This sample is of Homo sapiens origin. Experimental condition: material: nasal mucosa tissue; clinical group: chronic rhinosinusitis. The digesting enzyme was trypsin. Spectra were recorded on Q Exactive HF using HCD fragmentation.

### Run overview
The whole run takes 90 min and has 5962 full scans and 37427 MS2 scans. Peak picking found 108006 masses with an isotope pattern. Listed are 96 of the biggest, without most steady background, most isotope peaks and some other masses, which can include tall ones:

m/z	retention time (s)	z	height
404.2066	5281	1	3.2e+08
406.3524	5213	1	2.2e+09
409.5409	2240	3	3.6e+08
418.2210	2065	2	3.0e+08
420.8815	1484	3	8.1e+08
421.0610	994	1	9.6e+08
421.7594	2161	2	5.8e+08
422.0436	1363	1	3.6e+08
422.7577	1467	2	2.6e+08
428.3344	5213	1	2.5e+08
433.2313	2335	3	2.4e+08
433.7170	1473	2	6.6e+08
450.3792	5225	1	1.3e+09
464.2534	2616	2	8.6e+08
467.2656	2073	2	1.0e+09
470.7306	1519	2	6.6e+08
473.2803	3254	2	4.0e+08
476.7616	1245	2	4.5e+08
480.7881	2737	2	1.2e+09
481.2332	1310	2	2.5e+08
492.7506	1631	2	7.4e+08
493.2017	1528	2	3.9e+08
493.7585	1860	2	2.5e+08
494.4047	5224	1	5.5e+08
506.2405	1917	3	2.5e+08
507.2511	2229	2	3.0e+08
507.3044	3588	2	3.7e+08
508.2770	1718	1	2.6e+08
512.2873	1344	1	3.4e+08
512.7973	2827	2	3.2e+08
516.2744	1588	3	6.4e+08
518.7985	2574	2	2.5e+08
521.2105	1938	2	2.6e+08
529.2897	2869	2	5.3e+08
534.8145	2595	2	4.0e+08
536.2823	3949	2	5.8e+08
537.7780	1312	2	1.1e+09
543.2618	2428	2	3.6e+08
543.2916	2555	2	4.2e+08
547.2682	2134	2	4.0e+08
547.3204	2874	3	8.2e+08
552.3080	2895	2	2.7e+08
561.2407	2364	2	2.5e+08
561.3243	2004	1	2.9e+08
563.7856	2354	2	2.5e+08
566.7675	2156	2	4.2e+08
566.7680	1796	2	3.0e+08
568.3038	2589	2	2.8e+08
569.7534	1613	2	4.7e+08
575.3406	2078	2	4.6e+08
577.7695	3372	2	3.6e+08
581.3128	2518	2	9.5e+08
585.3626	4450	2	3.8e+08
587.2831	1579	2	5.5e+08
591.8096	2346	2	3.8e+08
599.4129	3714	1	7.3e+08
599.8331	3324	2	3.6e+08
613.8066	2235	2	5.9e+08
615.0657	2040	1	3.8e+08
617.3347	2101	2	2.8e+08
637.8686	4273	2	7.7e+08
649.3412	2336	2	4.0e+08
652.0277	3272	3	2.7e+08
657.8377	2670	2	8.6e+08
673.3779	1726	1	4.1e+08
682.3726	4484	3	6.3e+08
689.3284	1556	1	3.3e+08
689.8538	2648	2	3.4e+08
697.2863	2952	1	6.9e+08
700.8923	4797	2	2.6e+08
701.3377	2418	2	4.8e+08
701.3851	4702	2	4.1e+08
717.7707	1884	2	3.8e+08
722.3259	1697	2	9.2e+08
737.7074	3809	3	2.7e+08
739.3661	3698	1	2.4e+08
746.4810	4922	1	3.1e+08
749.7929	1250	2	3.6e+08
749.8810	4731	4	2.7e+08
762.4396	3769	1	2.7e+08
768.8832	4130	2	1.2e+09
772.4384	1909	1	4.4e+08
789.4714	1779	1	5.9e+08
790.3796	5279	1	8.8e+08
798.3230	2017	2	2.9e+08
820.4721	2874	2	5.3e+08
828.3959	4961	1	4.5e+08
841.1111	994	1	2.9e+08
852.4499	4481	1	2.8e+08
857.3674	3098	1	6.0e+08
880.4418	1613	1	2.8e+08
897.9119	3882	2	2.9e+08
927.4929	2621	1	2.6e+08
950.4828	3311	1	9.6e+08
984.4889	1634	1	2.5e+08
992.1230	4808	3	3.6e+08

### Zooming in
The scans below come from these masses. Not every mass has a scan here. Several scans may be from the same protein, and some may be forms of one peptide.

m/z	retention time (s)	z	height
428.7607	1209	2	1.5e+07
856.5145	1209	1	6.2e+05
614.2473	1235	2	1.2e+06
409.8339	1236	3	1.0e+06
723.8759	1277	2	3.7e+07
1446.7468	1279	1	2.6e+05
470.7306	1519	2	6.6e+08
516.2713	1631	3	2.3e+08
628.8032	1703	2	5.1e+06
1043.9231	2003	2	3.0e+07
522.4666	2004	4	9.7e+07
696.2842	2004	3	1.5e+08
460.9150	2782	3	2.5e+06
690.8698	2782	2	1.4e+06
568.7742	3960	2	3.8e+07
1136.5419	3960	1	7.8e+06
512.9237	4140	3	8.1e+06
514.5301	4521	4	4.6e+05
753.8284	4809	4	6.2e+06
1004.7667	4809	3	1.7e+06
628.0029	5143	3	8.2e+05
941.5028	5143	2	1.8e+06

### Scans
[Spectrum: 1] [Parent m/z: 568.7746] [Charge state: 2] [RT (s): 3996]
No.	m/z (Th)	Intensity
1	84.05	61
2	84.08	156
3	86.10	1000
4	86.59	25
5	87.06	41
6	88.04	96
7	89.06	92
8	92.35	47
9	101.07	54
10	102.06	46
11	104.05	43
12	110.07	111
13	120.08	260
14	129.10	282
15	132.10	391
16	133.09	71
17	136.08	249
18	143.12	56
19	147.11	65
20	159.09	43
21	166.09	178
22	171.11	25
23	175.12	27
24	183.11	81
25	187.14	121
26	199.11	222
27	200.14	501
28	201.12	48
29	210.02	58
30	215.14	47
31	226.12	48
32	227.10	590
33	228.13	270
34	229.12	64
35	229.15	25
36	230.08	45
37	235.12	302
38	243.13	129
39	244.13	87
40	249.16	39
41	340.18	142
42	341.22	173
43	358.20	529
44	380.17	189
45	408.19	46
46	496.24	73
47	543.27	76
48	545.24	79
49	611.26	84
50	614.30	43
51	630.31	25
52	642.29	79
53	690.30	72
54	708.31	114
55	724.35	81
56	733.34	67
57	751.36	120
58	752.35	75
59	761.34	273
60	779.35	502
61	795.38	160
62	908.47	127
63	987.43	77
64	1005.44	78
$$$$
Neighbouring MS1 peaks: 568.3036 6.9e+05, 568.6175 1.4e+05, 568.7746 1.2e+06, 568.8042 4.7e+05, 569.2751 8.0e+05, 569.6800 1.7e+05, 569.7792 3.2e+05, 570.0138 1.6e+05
Likeliest peptide: HPYFYAPEL 98%
Ions assigned: [(132.10, "y1"), (358.20, "y3"), (235.12, "b2"), (545.24, "b4"), (708.31, "b5"), (779.35, "b6"), (1005.44, "b8"), (243.13, "y2-H2O"), (340.18, "y3-H2O"), (380.17, "b3-H2O"), (690.30, "b5-H2O"), (761.34, "b6-H2O"), (987.43, "b8-H2O"), (751.36, "a6"), (199.11, "internal PE-CO"), (227.10, "internal PE"), (408.19, "internal PYF"), (642.29, "internal PYFYA"), (84.05, "immonium E-H2O"), (86.10, "immonium L/I"), (102.06, "immonium E"), (110.07, "immonium H"), (120.08, "immonium F"), (136.08, "immonium Y")]

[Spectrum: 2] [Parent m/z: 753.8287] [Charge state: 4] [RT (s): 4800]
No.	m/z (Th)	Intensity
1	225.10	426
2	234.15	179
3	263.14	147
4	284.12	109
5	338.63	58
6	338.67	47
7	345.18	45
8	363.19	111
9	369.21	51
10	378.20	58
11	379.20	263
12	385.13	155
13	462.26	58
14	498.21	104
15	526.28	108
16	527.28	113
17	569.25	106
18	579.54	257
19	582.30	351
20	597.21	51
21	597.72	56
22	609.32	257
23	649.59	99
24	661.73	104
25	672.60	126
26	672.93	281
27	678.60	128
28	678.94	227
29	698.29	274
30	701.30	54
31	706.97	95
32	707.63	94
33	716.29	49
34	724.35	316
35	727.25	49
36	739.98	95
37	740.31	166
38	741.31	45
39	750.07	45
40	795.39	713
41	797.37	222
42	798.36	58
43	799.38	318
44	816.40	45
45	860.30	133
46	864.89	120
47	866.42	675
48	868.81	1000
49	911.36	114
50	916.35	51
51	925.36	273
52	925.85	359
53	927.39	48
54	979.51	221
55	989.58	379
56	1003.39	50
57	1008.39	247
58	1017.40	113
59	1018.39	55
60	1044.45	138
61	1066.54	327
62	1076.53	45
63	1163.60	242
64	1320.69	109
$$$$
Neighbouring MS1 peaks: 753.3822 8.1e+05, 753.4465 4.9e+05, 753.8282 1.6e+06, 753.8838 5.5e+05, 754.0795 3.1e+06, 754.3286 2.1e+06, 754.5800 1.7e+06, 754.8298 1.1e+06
Likeliest peptide: SHC[+57.0215]IAEVENDEMPADLPSLAADFVESK with a calcium ion in place of two protons (+37.947 Da); the site is not settled 90%
Ions assigned: [(234.15, "y2"), (363.19, "y3"), (462.26, "y4"), (609.32, "y5"), (724.35, "y6"), (795.39, "y7"), (866.42, "y8"), (979.51, "y9"), (1066.54, "y10"), (1163.60, "y11"), (582.30, "y11++"), (225.10, "b2"), (385.13, "b3"), (498.21, "b4"), (569.25, "b5"), (698.29, "b6"), (661.73, "b11++"), (727.25, "b12++"), (868.81, "b15++"), (925.36, "b16++"), (1017.40, "b18++"), (345.18, "y3-H2O"), (860.30, "b15-NH3++"), (916.35, "b16-H2O++"), (1008.39, "b18-H2O++"), (284.12, "internal PAD"), (369.21, "internal PSLA"), (925.85, "b16++ isotope")]

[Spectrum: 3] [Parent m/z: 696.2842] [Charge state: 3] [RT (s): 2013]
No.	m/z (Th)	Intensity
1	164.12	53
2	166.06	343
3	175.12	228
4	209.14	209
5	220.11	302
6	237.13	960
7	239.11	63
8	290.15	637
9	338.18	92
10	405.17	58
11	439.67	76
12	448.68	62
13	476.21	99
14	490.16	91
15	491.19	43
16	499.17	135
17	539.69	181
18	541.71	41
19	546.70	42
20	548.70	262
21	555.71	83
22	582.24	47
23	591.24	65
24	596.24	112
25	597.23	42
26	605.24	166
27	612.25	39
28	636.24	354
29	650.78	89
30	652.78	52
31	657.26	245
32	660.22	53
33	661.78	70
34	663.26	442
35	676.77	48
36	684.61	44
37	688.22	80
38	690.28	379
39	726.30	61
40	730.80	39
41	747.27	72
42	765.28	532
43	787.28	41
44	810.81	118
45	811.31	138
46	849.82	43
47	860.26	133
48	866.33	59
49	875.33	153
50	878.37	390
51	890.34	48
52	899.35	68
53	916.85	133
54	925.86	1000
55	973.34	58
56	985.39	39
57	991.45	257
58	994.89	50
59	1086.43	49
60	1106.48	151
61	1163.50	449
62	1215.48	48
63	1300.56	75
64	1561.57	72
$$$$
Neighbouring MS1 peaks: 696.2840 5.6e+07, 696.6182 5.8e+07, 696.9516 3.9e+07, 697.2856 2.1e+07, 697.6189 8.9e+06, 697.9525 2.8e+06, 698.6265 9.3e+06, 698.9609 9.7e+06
Likeliest peptide: VHTEC[+57.0215]C[+57.0215]HGDLLEC[+57.0215]ADDR 99%
Ions assigned: [(175.12, "y1"), (290.15, "y2"), (405.17, "y3"), (476.21, "y4"), (636.24, "y5"), (765.28, "y6"), (878.37, "y7"), (991.45, "y8"), (1106.48, "y9"), (1163.50, "y10"), (1300.56, "y11"), (650.78, "y11++"), (730.80, "y12++"), (810.81, "y13++"), (875.33, "y14++"), (925.86, "y15++"), (663.26, "y16+++"), (237.13, "b2"), (338.18, "b3"), (787.28, "b6"), (491.19, "b8++"), (548.70, "b9++"), (605.24, "b10++"), (661.78, "b11++"), (726.30, "b12++"), (899.35, "b15++"), (747.27, "y6-H2O"), (866.33, "y14-H2O++"), (916.85, "y15-H2O++"), (985.39, "y16-H2O++"), (539.69, "b9-H2O++"), (596.24, "b10-H2O++"), (652.78, "b11-H2O++"), (890.34, "b15-H2O++"), (209.14, "a2"), (690.28, "parent-H2O+++"), (239.11, "internal HT"), (811.31, "y13++ isotope")]

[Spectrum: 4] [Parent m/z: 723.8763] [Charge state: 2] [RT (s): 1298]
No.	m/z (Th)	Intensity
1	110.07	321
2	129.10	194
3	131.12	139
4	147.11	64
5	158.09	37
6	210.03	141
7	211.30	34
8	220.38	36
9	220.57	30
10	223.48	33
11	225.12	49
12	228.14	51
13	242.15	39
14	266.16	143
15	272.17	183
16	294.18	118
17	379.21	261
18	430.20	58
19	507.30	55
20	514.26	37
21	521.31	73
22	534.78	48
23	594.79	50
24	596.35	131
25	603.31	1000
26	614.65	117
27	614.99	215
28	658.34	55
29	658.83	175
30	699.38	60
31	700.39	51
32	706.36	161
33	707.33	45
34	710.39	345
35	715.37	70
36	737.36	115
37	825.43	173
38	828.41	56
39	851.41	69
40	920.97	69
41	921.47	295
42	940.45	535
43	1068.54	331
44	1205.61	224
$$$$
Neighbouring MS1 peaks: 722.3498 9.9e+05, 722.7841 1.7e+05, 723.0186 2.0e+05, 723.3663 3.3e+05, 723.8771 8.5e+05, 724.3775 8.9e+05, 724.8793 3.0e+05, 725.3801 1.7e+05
Likeliest peptide: LQHKDDNPNLPR 99%
Ions assigned: [(272.17, "y2"), (596.35, "y5"), (710.39, "y6"), (825.43, "y7"), (940.45, "y8"), (1068.54, "y9"), (534.78, "y9++"), (1205.61, "y10"), (603.31, "y10++"), (242.15, "b2"), (379.21, "b3"), (507.30, "b4"), (737.36, "b6"), (851.41, "b7"), (158.09, "y1-NH3"), (594.79, "y10-NH3++"), (658.34, "y11-H2O++"), (225.12, "b2-NH3"), (715.37, "parent-NH3++"), (228.14, "internal NL"), (266.16, "internal HK"), (110.07, "immonium H")]

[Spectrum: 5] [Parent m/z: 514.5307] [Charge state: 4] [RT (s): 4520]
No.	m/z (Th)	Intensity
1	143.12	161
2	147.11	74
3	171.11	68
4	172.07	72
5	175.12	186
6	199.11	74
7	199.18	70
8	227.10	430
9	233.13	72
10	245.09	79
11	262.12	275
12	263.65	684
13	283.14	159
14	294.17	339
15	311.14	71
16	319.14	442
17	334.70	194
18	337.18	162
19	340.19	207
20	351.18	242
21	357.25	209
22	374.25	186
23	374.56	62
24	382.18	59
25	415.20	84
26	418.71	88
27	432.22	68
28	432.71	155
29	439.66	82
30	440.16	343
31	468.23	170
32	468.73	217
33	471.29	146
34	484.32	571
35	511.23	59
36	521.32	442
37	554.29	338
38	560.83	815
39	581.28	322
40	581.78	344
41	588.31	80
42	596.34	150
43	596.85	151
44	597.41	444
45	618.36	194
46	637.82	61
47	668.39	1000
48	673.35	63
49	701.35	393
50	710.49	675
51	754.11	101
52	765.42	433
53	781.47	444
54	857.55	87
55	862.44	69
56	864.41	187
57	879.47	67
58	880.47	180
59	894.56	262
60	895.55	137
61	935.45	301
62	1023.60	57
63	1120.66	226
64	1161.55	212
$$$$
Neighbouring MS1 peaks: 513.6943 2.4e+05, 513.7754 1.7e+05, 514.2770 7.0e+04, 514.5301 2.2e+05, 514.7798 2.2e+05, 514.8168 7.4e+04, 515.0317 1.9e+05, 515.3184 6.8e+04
Likeliest peptide: RHPYFYAPELLFFAKR 99%
Ions assigned: [(175.12, "y1"), (374.25, "y3"), (521.32, "y4"), (668.39, "y5"), (334.70, "y5++"), (781.47, "y6"), (894.56, "y7"), (1023.60, "y8"), (1120.66, "y9"), (560.83, "y9++"), (596.34, "y10++"), (294.17, "b2"), (554.29, "b4"), (701.35, "b5"), (351.18, "b5++"), (864.41, "b6"), (432.71, "b6++"), (935.45, "b7"), (468.23, "b7++"), (1161.55, "b9"), (581.28, "b9++"), (637.82, "b10++"), (199.11, "internal PE-CO"), (227.10, "internal PE"), (283.14, "internal YF-CO"), (311.14, "internal YF"), (340.19, "internal PEL"), (382.18, "internal FYA"), (581.78, "b9++ isotope"), (596.85, "y10++ isotope")]

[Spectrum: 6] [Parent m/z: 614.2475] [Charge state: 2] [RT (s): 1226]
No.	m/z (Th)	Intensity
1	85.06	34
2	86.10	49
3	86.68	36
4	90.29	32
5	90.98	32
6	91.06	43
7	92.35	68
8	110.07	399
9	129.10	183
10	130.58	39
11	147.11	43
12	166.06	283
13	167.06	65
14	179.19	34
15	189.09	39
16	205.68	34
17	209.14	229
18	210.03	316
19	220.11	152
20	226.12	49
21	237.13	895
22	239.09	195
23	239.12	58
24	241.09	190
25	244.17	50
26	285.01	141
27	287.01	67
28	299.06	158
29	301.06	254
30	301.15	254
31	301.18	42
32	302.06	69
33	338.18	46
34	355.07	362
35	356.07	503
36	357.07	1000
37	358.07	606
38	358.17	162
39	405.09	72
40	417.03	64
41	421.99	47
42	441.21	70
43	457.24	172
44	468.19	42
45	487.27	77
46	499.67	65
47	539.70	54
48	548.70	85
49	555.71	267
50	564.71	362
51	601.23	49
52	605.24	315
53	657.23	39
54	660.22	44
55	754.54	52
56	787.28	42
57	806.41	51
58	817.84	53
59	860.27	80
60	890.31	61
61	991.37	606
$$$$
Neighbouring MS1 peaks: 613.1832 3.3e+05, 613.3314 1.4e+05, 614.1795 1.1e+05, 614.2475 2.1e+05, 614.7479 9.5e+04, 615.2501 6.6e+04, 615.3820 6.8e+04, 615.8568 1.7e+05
Against scan 3, the neutral mass is about 859.35 Da lighter. Shared peaks include that scan's b2, b3, b6 and b9++. Shifted by that mass: scan 3's y11 to 441.21 (y4 here).
Likeliest peptide: VHTEC[+57.0215]C[+57.0215]HGDL 99%
Ions assigned: [(441.21, "y4"), (601.23, "y5"), (890.31, "y7"), (991.37, "y8"), (564.71, "y9++"), (237.13, "b2"), (338.18, "b3"), (787.28, "b6"), (548.70, "b9++"), (555.71, "y9-H2O++"), (539.70, "b9-H2O++"), (209.14, "a2"), (605.24, "parent-H2O++"), (86.10, "immonium L/I"), (110.07, "immonium H")]

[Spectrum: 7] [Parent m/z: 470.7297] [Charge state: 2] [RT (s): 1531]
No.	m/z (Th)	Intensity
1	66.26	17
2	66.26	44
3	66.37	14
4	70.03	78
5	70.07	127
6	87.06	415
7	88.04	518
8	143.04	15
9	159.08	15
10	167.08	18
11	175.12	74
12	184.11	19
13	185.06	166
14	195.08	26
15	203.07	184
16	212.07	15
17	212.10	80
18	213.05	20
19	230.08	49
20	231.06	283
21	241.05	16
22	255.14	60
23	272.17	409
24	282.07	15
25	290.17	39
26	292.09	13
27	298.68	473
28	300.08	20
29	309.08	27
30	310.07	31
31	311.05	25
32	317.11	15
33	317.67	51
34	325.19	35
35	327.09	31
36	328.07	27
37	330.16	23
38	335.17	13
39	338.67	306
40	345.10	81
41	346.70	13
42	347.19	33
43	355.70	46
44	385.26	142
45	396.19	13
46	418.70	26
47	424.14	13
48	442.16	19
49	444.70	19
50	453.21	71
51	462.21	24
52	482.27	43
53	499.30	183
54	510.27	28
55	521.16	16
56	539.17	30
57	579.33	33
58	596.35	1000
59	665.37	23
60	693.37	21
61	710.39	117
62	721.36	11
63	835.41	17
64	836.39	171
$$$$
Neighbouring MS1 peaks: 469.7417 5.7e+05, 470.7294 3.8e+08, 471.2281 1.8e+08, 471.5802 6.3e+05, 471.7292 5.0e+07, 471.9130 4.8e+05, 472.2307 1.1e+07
Compared with scan 4, the neutral mass is about 506.29 Da lighter. Shared peaks include scan 4's y2, y5 and y6. Moved by the same mass: scan 4's b6 to 231.06 (b2 here).
Likeliest peptide: DDNPNLPR 99%
Ions assigned: [(175.12, "y1"), (272.17, "y2"), (385.26, "y3"), (499.30, "y4"), (596.35, "y5"), (298.68, "y5++"), (710.39, "y6"), (355.70, "y6++"), (231.06, "b2"), (345.10, "b3"), (442.16, "b4"), (255.14, "y2-NH3"), (482.27, "y4-NH3"), (579.33, "y5-NH3"), (290.17, "y5-NH3++"), (693.37, "y6-NH3"), (347.19, "y6-NH3++"), (213.05, "b2-H2O"), (327.09, "b3-H2O"), (328.07, "b3-NH3"), (424.14, "b4-H2O"), (539.17, "b5-NH3"), (88.04, "a1"), (203.07, "a2"), (317.11, "a3"), (462.21, "parent-NH3++"), (184.11, "internal NP-CO"), (212.10, "internal NP"), (230.08, "internal DN"), (325.19, "internal PNL"), (70.07, "immonium P"), (87.06, "immonium N")]

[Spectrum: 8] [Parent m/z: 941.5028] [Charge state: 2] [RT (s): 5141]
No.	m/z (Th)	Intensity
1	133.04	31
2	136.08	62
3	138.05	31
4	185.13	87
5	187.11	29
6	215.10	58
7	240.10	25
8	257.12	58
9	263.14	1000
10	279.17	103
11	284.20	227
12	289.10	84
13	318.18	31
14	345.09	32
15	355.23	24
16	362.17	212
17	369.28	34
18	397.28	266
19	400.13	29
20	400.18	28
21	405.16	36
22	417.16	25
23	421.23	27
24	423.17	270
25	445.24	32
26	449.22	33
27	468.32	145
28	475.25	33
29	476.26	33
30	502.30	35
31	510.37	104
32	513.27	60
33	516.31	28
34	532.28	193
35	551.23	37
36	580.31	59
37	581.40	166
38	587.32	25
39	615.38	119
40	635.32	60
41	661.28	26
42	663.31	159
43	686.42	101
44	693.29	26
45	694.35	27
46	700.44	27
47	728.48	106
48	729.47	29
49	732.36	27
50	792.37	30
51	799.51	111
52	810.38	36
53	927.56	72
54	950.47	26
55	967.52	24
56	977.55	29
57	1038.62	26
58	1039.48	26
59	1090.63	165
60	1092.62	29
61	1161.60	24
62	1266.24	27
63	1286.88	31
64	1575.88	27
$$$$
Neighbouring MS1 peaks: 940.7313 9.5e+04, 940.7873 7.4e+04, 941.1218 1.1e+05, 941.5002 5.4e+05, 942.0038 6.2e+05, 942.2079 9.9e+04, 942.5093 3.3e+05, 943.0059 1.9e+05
Likeliest peptide: ALVLIAFAQYLQQC[+57.0215]PF 99%
Ions assigned: [(263.14, "y2"), (423.17, "y3"), (551.23, "y4"), (792.37, "y6"), (185.13, "b2"), (284.20, "b3"), (397.28, "b4"), (510.37, "b5"), (581.40, "b6"), (728.48, "b7"), (799.51, "b8"), (927.56, "b9"), (1090.63, "b10"), (405.16, "y3-H2O"), (369.28, "a4"), (257.12, "internal QQ"), (289.10, "internal QC[+57.0215]"), (417.16, "internal QQC[+57.0215]"), (133.04, "immonium C(cam)"), (136.08, "immonium Y")]

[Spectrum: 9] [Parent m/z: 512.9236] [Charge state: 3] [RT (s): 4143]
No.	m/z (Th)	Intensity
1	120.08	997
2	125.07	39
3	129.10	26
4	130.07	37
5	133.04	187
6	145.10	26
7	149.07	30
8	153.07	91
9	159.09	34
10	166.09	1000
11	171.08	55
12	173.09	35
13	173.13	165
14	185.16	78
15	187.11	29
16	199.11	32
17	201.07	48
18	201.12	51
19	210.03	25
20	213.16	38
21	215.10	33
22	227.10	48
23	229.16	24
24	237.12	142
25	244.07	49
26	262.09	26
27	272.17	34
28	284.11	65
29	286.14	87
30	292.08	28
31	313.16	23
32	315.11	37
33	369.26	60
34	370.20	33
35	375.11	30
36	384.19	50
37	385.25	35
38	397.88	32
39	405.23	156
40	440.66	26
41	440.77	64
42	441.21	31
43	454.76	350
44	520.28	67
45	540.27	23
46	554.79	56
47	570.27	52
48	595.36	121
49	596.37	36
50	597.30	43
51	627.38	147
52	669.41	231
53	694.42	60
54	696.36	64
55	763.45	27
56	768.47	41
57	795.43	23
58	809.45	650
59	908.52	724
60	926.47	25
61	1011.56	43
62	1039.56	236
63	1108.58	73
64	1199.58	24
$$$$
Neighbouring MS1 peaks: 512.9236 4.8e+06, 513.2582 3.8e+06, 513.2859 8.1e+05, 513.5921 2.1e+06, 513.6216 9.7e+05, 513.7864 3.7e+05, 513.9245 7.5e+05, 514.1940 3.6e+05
Likeliest peptide: LVRPEVDVMC[+57.0215]TAF 99%
Ions assigned: [(166.09, "y1"), (237.12, "y2"), (213.16, "b2"), (369.26, "b3"), (595.36, "b5"), (694.42, "b6"), (809.45, "b7"), (405.23, "b7++"), (908.52, "b8"), (454.76, "b8++"), (1039.56, "b9"), (520.28, "b9++"), (1199.58, "b10"), (185.16, "a2"), (1011.56, "a9"), (145.10, "internal TA-CO"), (173.09, "internal TA"), (187.11, "internal VD-CO"), (199.11, "internal PE-CO"), (215.10, "internal VD"), (227.10, "internal PE"), (244.07, "internal C[+57.0215]T-H2O"), (262.09, "internal C[+57.0215]T"), (292.08, "internal MC[+57.0215]"), (540.27, "internal PEVDV"), (120.08, "immonium F"), (133.04, "immonium C(cam)")]

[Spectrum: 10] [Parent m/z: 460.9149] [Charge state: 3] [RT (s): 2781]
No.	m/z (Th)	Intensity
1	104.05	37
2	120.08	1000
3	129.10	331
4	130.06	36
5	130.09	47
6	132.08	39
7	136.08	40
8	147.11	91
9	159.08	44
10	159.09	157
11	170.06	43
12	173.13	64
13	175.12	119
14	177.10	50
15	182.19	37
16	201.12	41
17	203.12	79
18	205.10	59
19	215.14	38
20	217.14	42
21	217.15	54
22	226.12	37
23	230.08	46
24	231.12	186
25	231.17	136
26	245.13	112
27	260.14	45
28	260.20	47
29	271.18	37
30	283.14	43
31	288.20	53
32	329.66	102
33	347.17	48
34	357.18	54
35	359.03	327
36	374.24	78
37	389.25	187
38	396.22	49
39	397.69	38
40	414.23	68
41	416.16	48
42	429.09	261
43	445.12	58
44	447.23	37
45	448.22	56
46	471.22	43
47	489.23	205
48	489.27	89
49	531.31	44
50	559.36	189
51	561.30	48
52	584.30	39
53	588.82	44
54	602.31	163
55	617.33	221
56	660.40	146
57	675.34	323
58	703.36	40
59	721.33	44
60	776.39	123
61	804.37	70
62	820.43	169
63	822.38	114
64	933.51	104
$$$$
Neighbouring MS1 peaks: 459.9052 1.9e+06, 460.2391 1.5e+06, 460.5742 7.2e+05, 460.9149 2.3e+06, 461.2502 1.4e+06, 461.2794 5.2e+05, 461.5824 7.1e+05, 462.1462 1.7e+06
Likeliest peptide: FGDKLC[+57.0215]TVATLR 99%
Ions assigned: [(175.12, "y1"), (288.20, "y2"), (389.25, "y3"), (559.36, "y5"), (660.40, "y6"), (820.43, "y7"), (933.51, "y8"), (531.31, "y9++"), (588.82, "y10++"), (617.33, "y11++"), (205.10, "b2"), (448.22, "b4"), (561.30, "b5"), (721.33, "b6"), (822.38, "b7"), (271.18, "y2-NH3"), (804.37, "b7-H2O"), (177.10, "a2"), (173.13, "internal TV-CO"), (201.12, "internal TV"), (215.14, "internal TL"), (414.23, "internal GDKL"), (120.08, "immonium F")]

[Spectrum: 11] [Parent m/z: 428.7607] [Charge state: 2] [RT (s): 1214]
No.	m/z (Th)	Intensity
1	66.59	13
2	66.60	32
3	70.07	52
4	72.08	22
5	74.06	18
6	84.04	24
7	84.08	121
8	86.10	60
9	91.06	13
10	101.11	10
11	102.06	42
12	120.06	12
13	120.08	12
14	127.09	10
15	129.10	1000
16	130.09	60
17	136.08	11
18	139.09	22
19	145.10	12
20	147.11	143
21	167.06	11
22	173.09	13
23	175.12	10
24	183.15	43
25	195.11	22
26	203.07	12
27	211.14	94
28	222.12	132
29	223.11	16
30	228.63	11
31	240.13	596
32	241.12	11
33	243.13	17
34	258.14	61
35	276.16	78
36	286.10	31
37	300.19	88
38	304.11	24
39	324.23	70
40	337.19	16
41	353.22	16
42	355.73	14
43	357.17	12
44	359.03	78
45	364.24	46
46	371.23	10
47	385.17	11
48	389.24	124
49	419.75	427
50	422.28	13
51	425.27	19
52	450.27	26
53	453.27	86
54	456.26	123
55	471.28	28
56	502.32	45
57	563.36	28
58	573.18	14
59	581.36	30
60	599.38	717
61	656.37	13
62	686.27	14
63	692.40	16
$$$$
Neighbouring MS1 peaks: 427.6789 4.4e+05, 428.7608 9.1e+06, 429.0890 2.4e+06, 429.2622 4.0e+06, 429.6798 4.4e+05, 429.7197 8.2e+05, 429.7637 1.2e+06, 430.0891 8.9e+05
Likeliest peptide: EKPLLEK 99%
Ions assigned: [(147.11, "y1"), (276.16, "y2"), (389.24, "y3"), (502.32, "y4"), (599.38, "y5"), (300.19, "y5++"), (364.24, "y6++"), (258.14, "b2"), (581.36, "b5"), (129.10, "y1-H2O"), (130.09, "y1-NH3"), (371.23, "y3-H2O"), (355.73, "y6-NH3++"), (240.13, "b2-H2O"), (241.12, "b2-NH3"), (337.19, "b3-H2O"), (450.27, "b4-H2O"), (563.36, "b5-H2O"), (692.40, "b6-H2O"), (102.06, "a1"), (419.75, "parent-H2O++"), (183.15, "internal PL-CO"), (211.14, "internal PL"), (243.13, "internal LE"), (324.23, "internal PLL"), (453.27, "internal PLLE"), (70.07, "immonium P"), (84.04, "immonium E-H2O"), (84.08, "immonium K-NH3"), (86.10, "immonium L/I"), (101.11, "immonium K")]

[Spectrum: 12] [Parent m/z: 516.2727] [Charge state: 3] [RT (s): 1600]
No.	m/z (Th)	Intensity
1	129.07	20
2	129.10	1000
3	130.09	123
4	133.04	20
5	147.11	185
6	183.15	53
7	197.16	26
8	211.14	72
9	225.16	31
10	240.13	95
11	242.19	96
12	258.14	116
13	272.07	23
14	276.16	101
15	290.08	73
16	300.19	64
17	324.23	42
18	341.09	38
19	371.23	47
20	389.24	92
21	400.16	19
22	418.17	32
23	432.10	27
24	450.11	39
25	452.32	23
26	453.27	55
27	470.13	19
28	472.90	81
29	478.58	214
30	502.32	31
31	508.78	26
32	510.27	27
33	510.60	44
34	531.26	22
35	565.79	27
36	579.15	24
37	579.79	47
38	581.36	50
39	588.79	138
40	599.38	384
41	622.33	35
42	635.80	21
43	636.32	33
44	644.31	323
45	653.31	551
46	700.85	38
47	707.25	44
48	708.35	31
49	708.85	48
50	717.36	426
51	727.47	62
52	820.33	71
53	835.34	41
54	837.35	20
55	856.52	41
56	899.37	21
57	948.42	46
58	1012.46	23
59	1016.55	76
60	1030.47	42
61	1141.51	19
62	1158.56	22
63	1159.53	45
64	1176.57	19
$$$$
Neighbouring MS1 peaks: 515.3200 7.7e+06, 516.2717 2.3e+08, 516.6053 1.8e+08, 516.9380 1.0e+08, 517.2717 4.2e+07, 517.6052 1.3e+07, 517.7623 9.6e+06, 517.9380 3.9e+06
Relative to scan 11, this peptide measures about 690.29 Da heavier. Shared peaks include that scan's y1, y2, y3, y4, y5 and y5++. Shifted by that mass: that scan's b2 to 948.42 (b7 here).
Likeliest peptide: LKEC[+57.0215]C[+57.0215]EKPLLEK 99%
Ions assigned: [(147.11, "y1"), (276.16, "y2"), (389.24, "y3"), (502.32, "y4"), (599.38, "y5"), (300.19, "y5++"), (727.47, "y6"), (856.52, "y7"), (1016.55, "y8"), (508.78, "y8++"), (1176.57, "y9"), (588.79, "y9++"), (653.31, "y10++"), (717.36, "y11++"), (478.58, "y11+++"), (242.19, "b2"), (371.23, "b3"), (531.26, "b4"), (820.33, "b6"), (948.42, "b7"), (1158.56, "b9"), (579.79, "b9++"), (700.85, "b11++"), (129.10, "y1-H2O"), (130.09, "y1-NH3"), (258.14, "y2-H2O"), (581.36, "y5-H2O"), (644.31, "y10-H2O++"), (708.35, "y11-H2O++"), (708.85, "y11-NH3++"), (225.16, "b2-NH3"), (510.27, "parent-H2O+++"), (510.60, "parent-NH3+++"), (183.15, "internal PL-CO"), (211.14, "internal PL"), (272.07, "internal EC[+57.0215]-H2O"), (290.08, "internal EC[+57.0215]"), (324.23, "internal PLL"), (400.16, "internal KEC[+57.0215]-H2O"), (418.17, "internal KEC[+57.0215]"), (432.10, "internal EC[+57.0215]C[+57.0215]-H2O"), (450.11, "internal EC[+57.0215]C[+57.0215]"), (452.32, "internal KPLL"), (453.27, "internal PLLE"), (579.15, "internal EC[+57.0215]C[+57.0215]E"), (133.04, "immonium C(cam)")]

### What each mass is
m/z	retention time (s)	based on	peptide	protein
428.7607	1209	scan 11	EKPLLEK	ALB
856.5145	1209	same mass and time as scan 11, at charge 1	EKPLLEK	ALB
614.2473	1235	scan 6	VHTEC[+57.0215]C[+57.0215]HGDL	ALB
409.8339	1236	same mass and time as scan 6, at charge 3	VHTEC[+57.0215]C[+57.0215]HGDL	ALB
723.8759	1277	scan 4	LQHKDDNPNLPR	ALB
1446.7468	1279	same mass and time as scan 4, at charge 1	LQHKDDNPNLPR	ALB
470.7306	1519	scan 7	DDNPNLPR	ALB
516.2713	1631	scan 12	LKEC[+57.0215]C[+57.0215]EKPLLEK	ALB
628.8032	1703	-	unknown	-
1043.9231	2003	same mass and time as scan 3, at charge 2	VHTEC[+57.0215]C[+57.0215]HGDLLEC[+57.0215]ADDR	ALB
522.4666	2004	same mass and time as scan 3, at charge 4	VHTEC[+57.0215]C[+57.0215]HGDLLEC[+57.0215]ADDR	ALB
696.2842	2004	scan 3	VHTEC[+57.0215]C[+57.0215]HGDLLEC[+57.0215]ADDR	ALB
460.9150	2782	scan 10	FGDKLC[+57.0215]TVATLR	ALB
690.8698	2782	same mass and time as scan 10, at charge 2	FGDKLC[+57.0215]TVATLR	ALB
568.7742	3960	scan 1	HPYFYAPEL	ALB
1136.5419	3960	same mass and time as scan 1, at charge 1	HPYFYAPEL	ALB
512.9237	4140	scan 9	LVRPEVDVMC[+57.0215]TAF	ALB
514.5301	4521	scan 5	RHPYFYAPELLFFAKR	ALB
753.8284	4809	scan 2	SHC[+57.0215]IAEVENDEMPADLPSLAADFVESK, carrying a calcium ion in place of two protons (+37.947 Da) at an undetermined site	ALB
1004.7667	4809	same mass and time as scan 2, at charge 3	SHC[+57.0215]IAEVENDEMPADLPSLAADFVESK plus a calcium ion in place of two protons (+37.947 Da), site not determined	ALB
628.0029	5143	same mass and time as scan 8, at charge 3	ALVLIAFAQYLQQC[+57.0215]PF	ALB
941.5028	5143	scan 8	ALVLIAFAQYLQQC[+57.0215]PF	ALB

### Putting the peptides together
- Scans 1, 2, 3, 4, 5, 6, 7, 8, 9, 10, 11 and 12: 12 peptides of Albumin (ALB, P02768). These scans cover residues 45-60, 94-105, 127-151, 169-184, 265-281 and 299-337 of its 609 residues.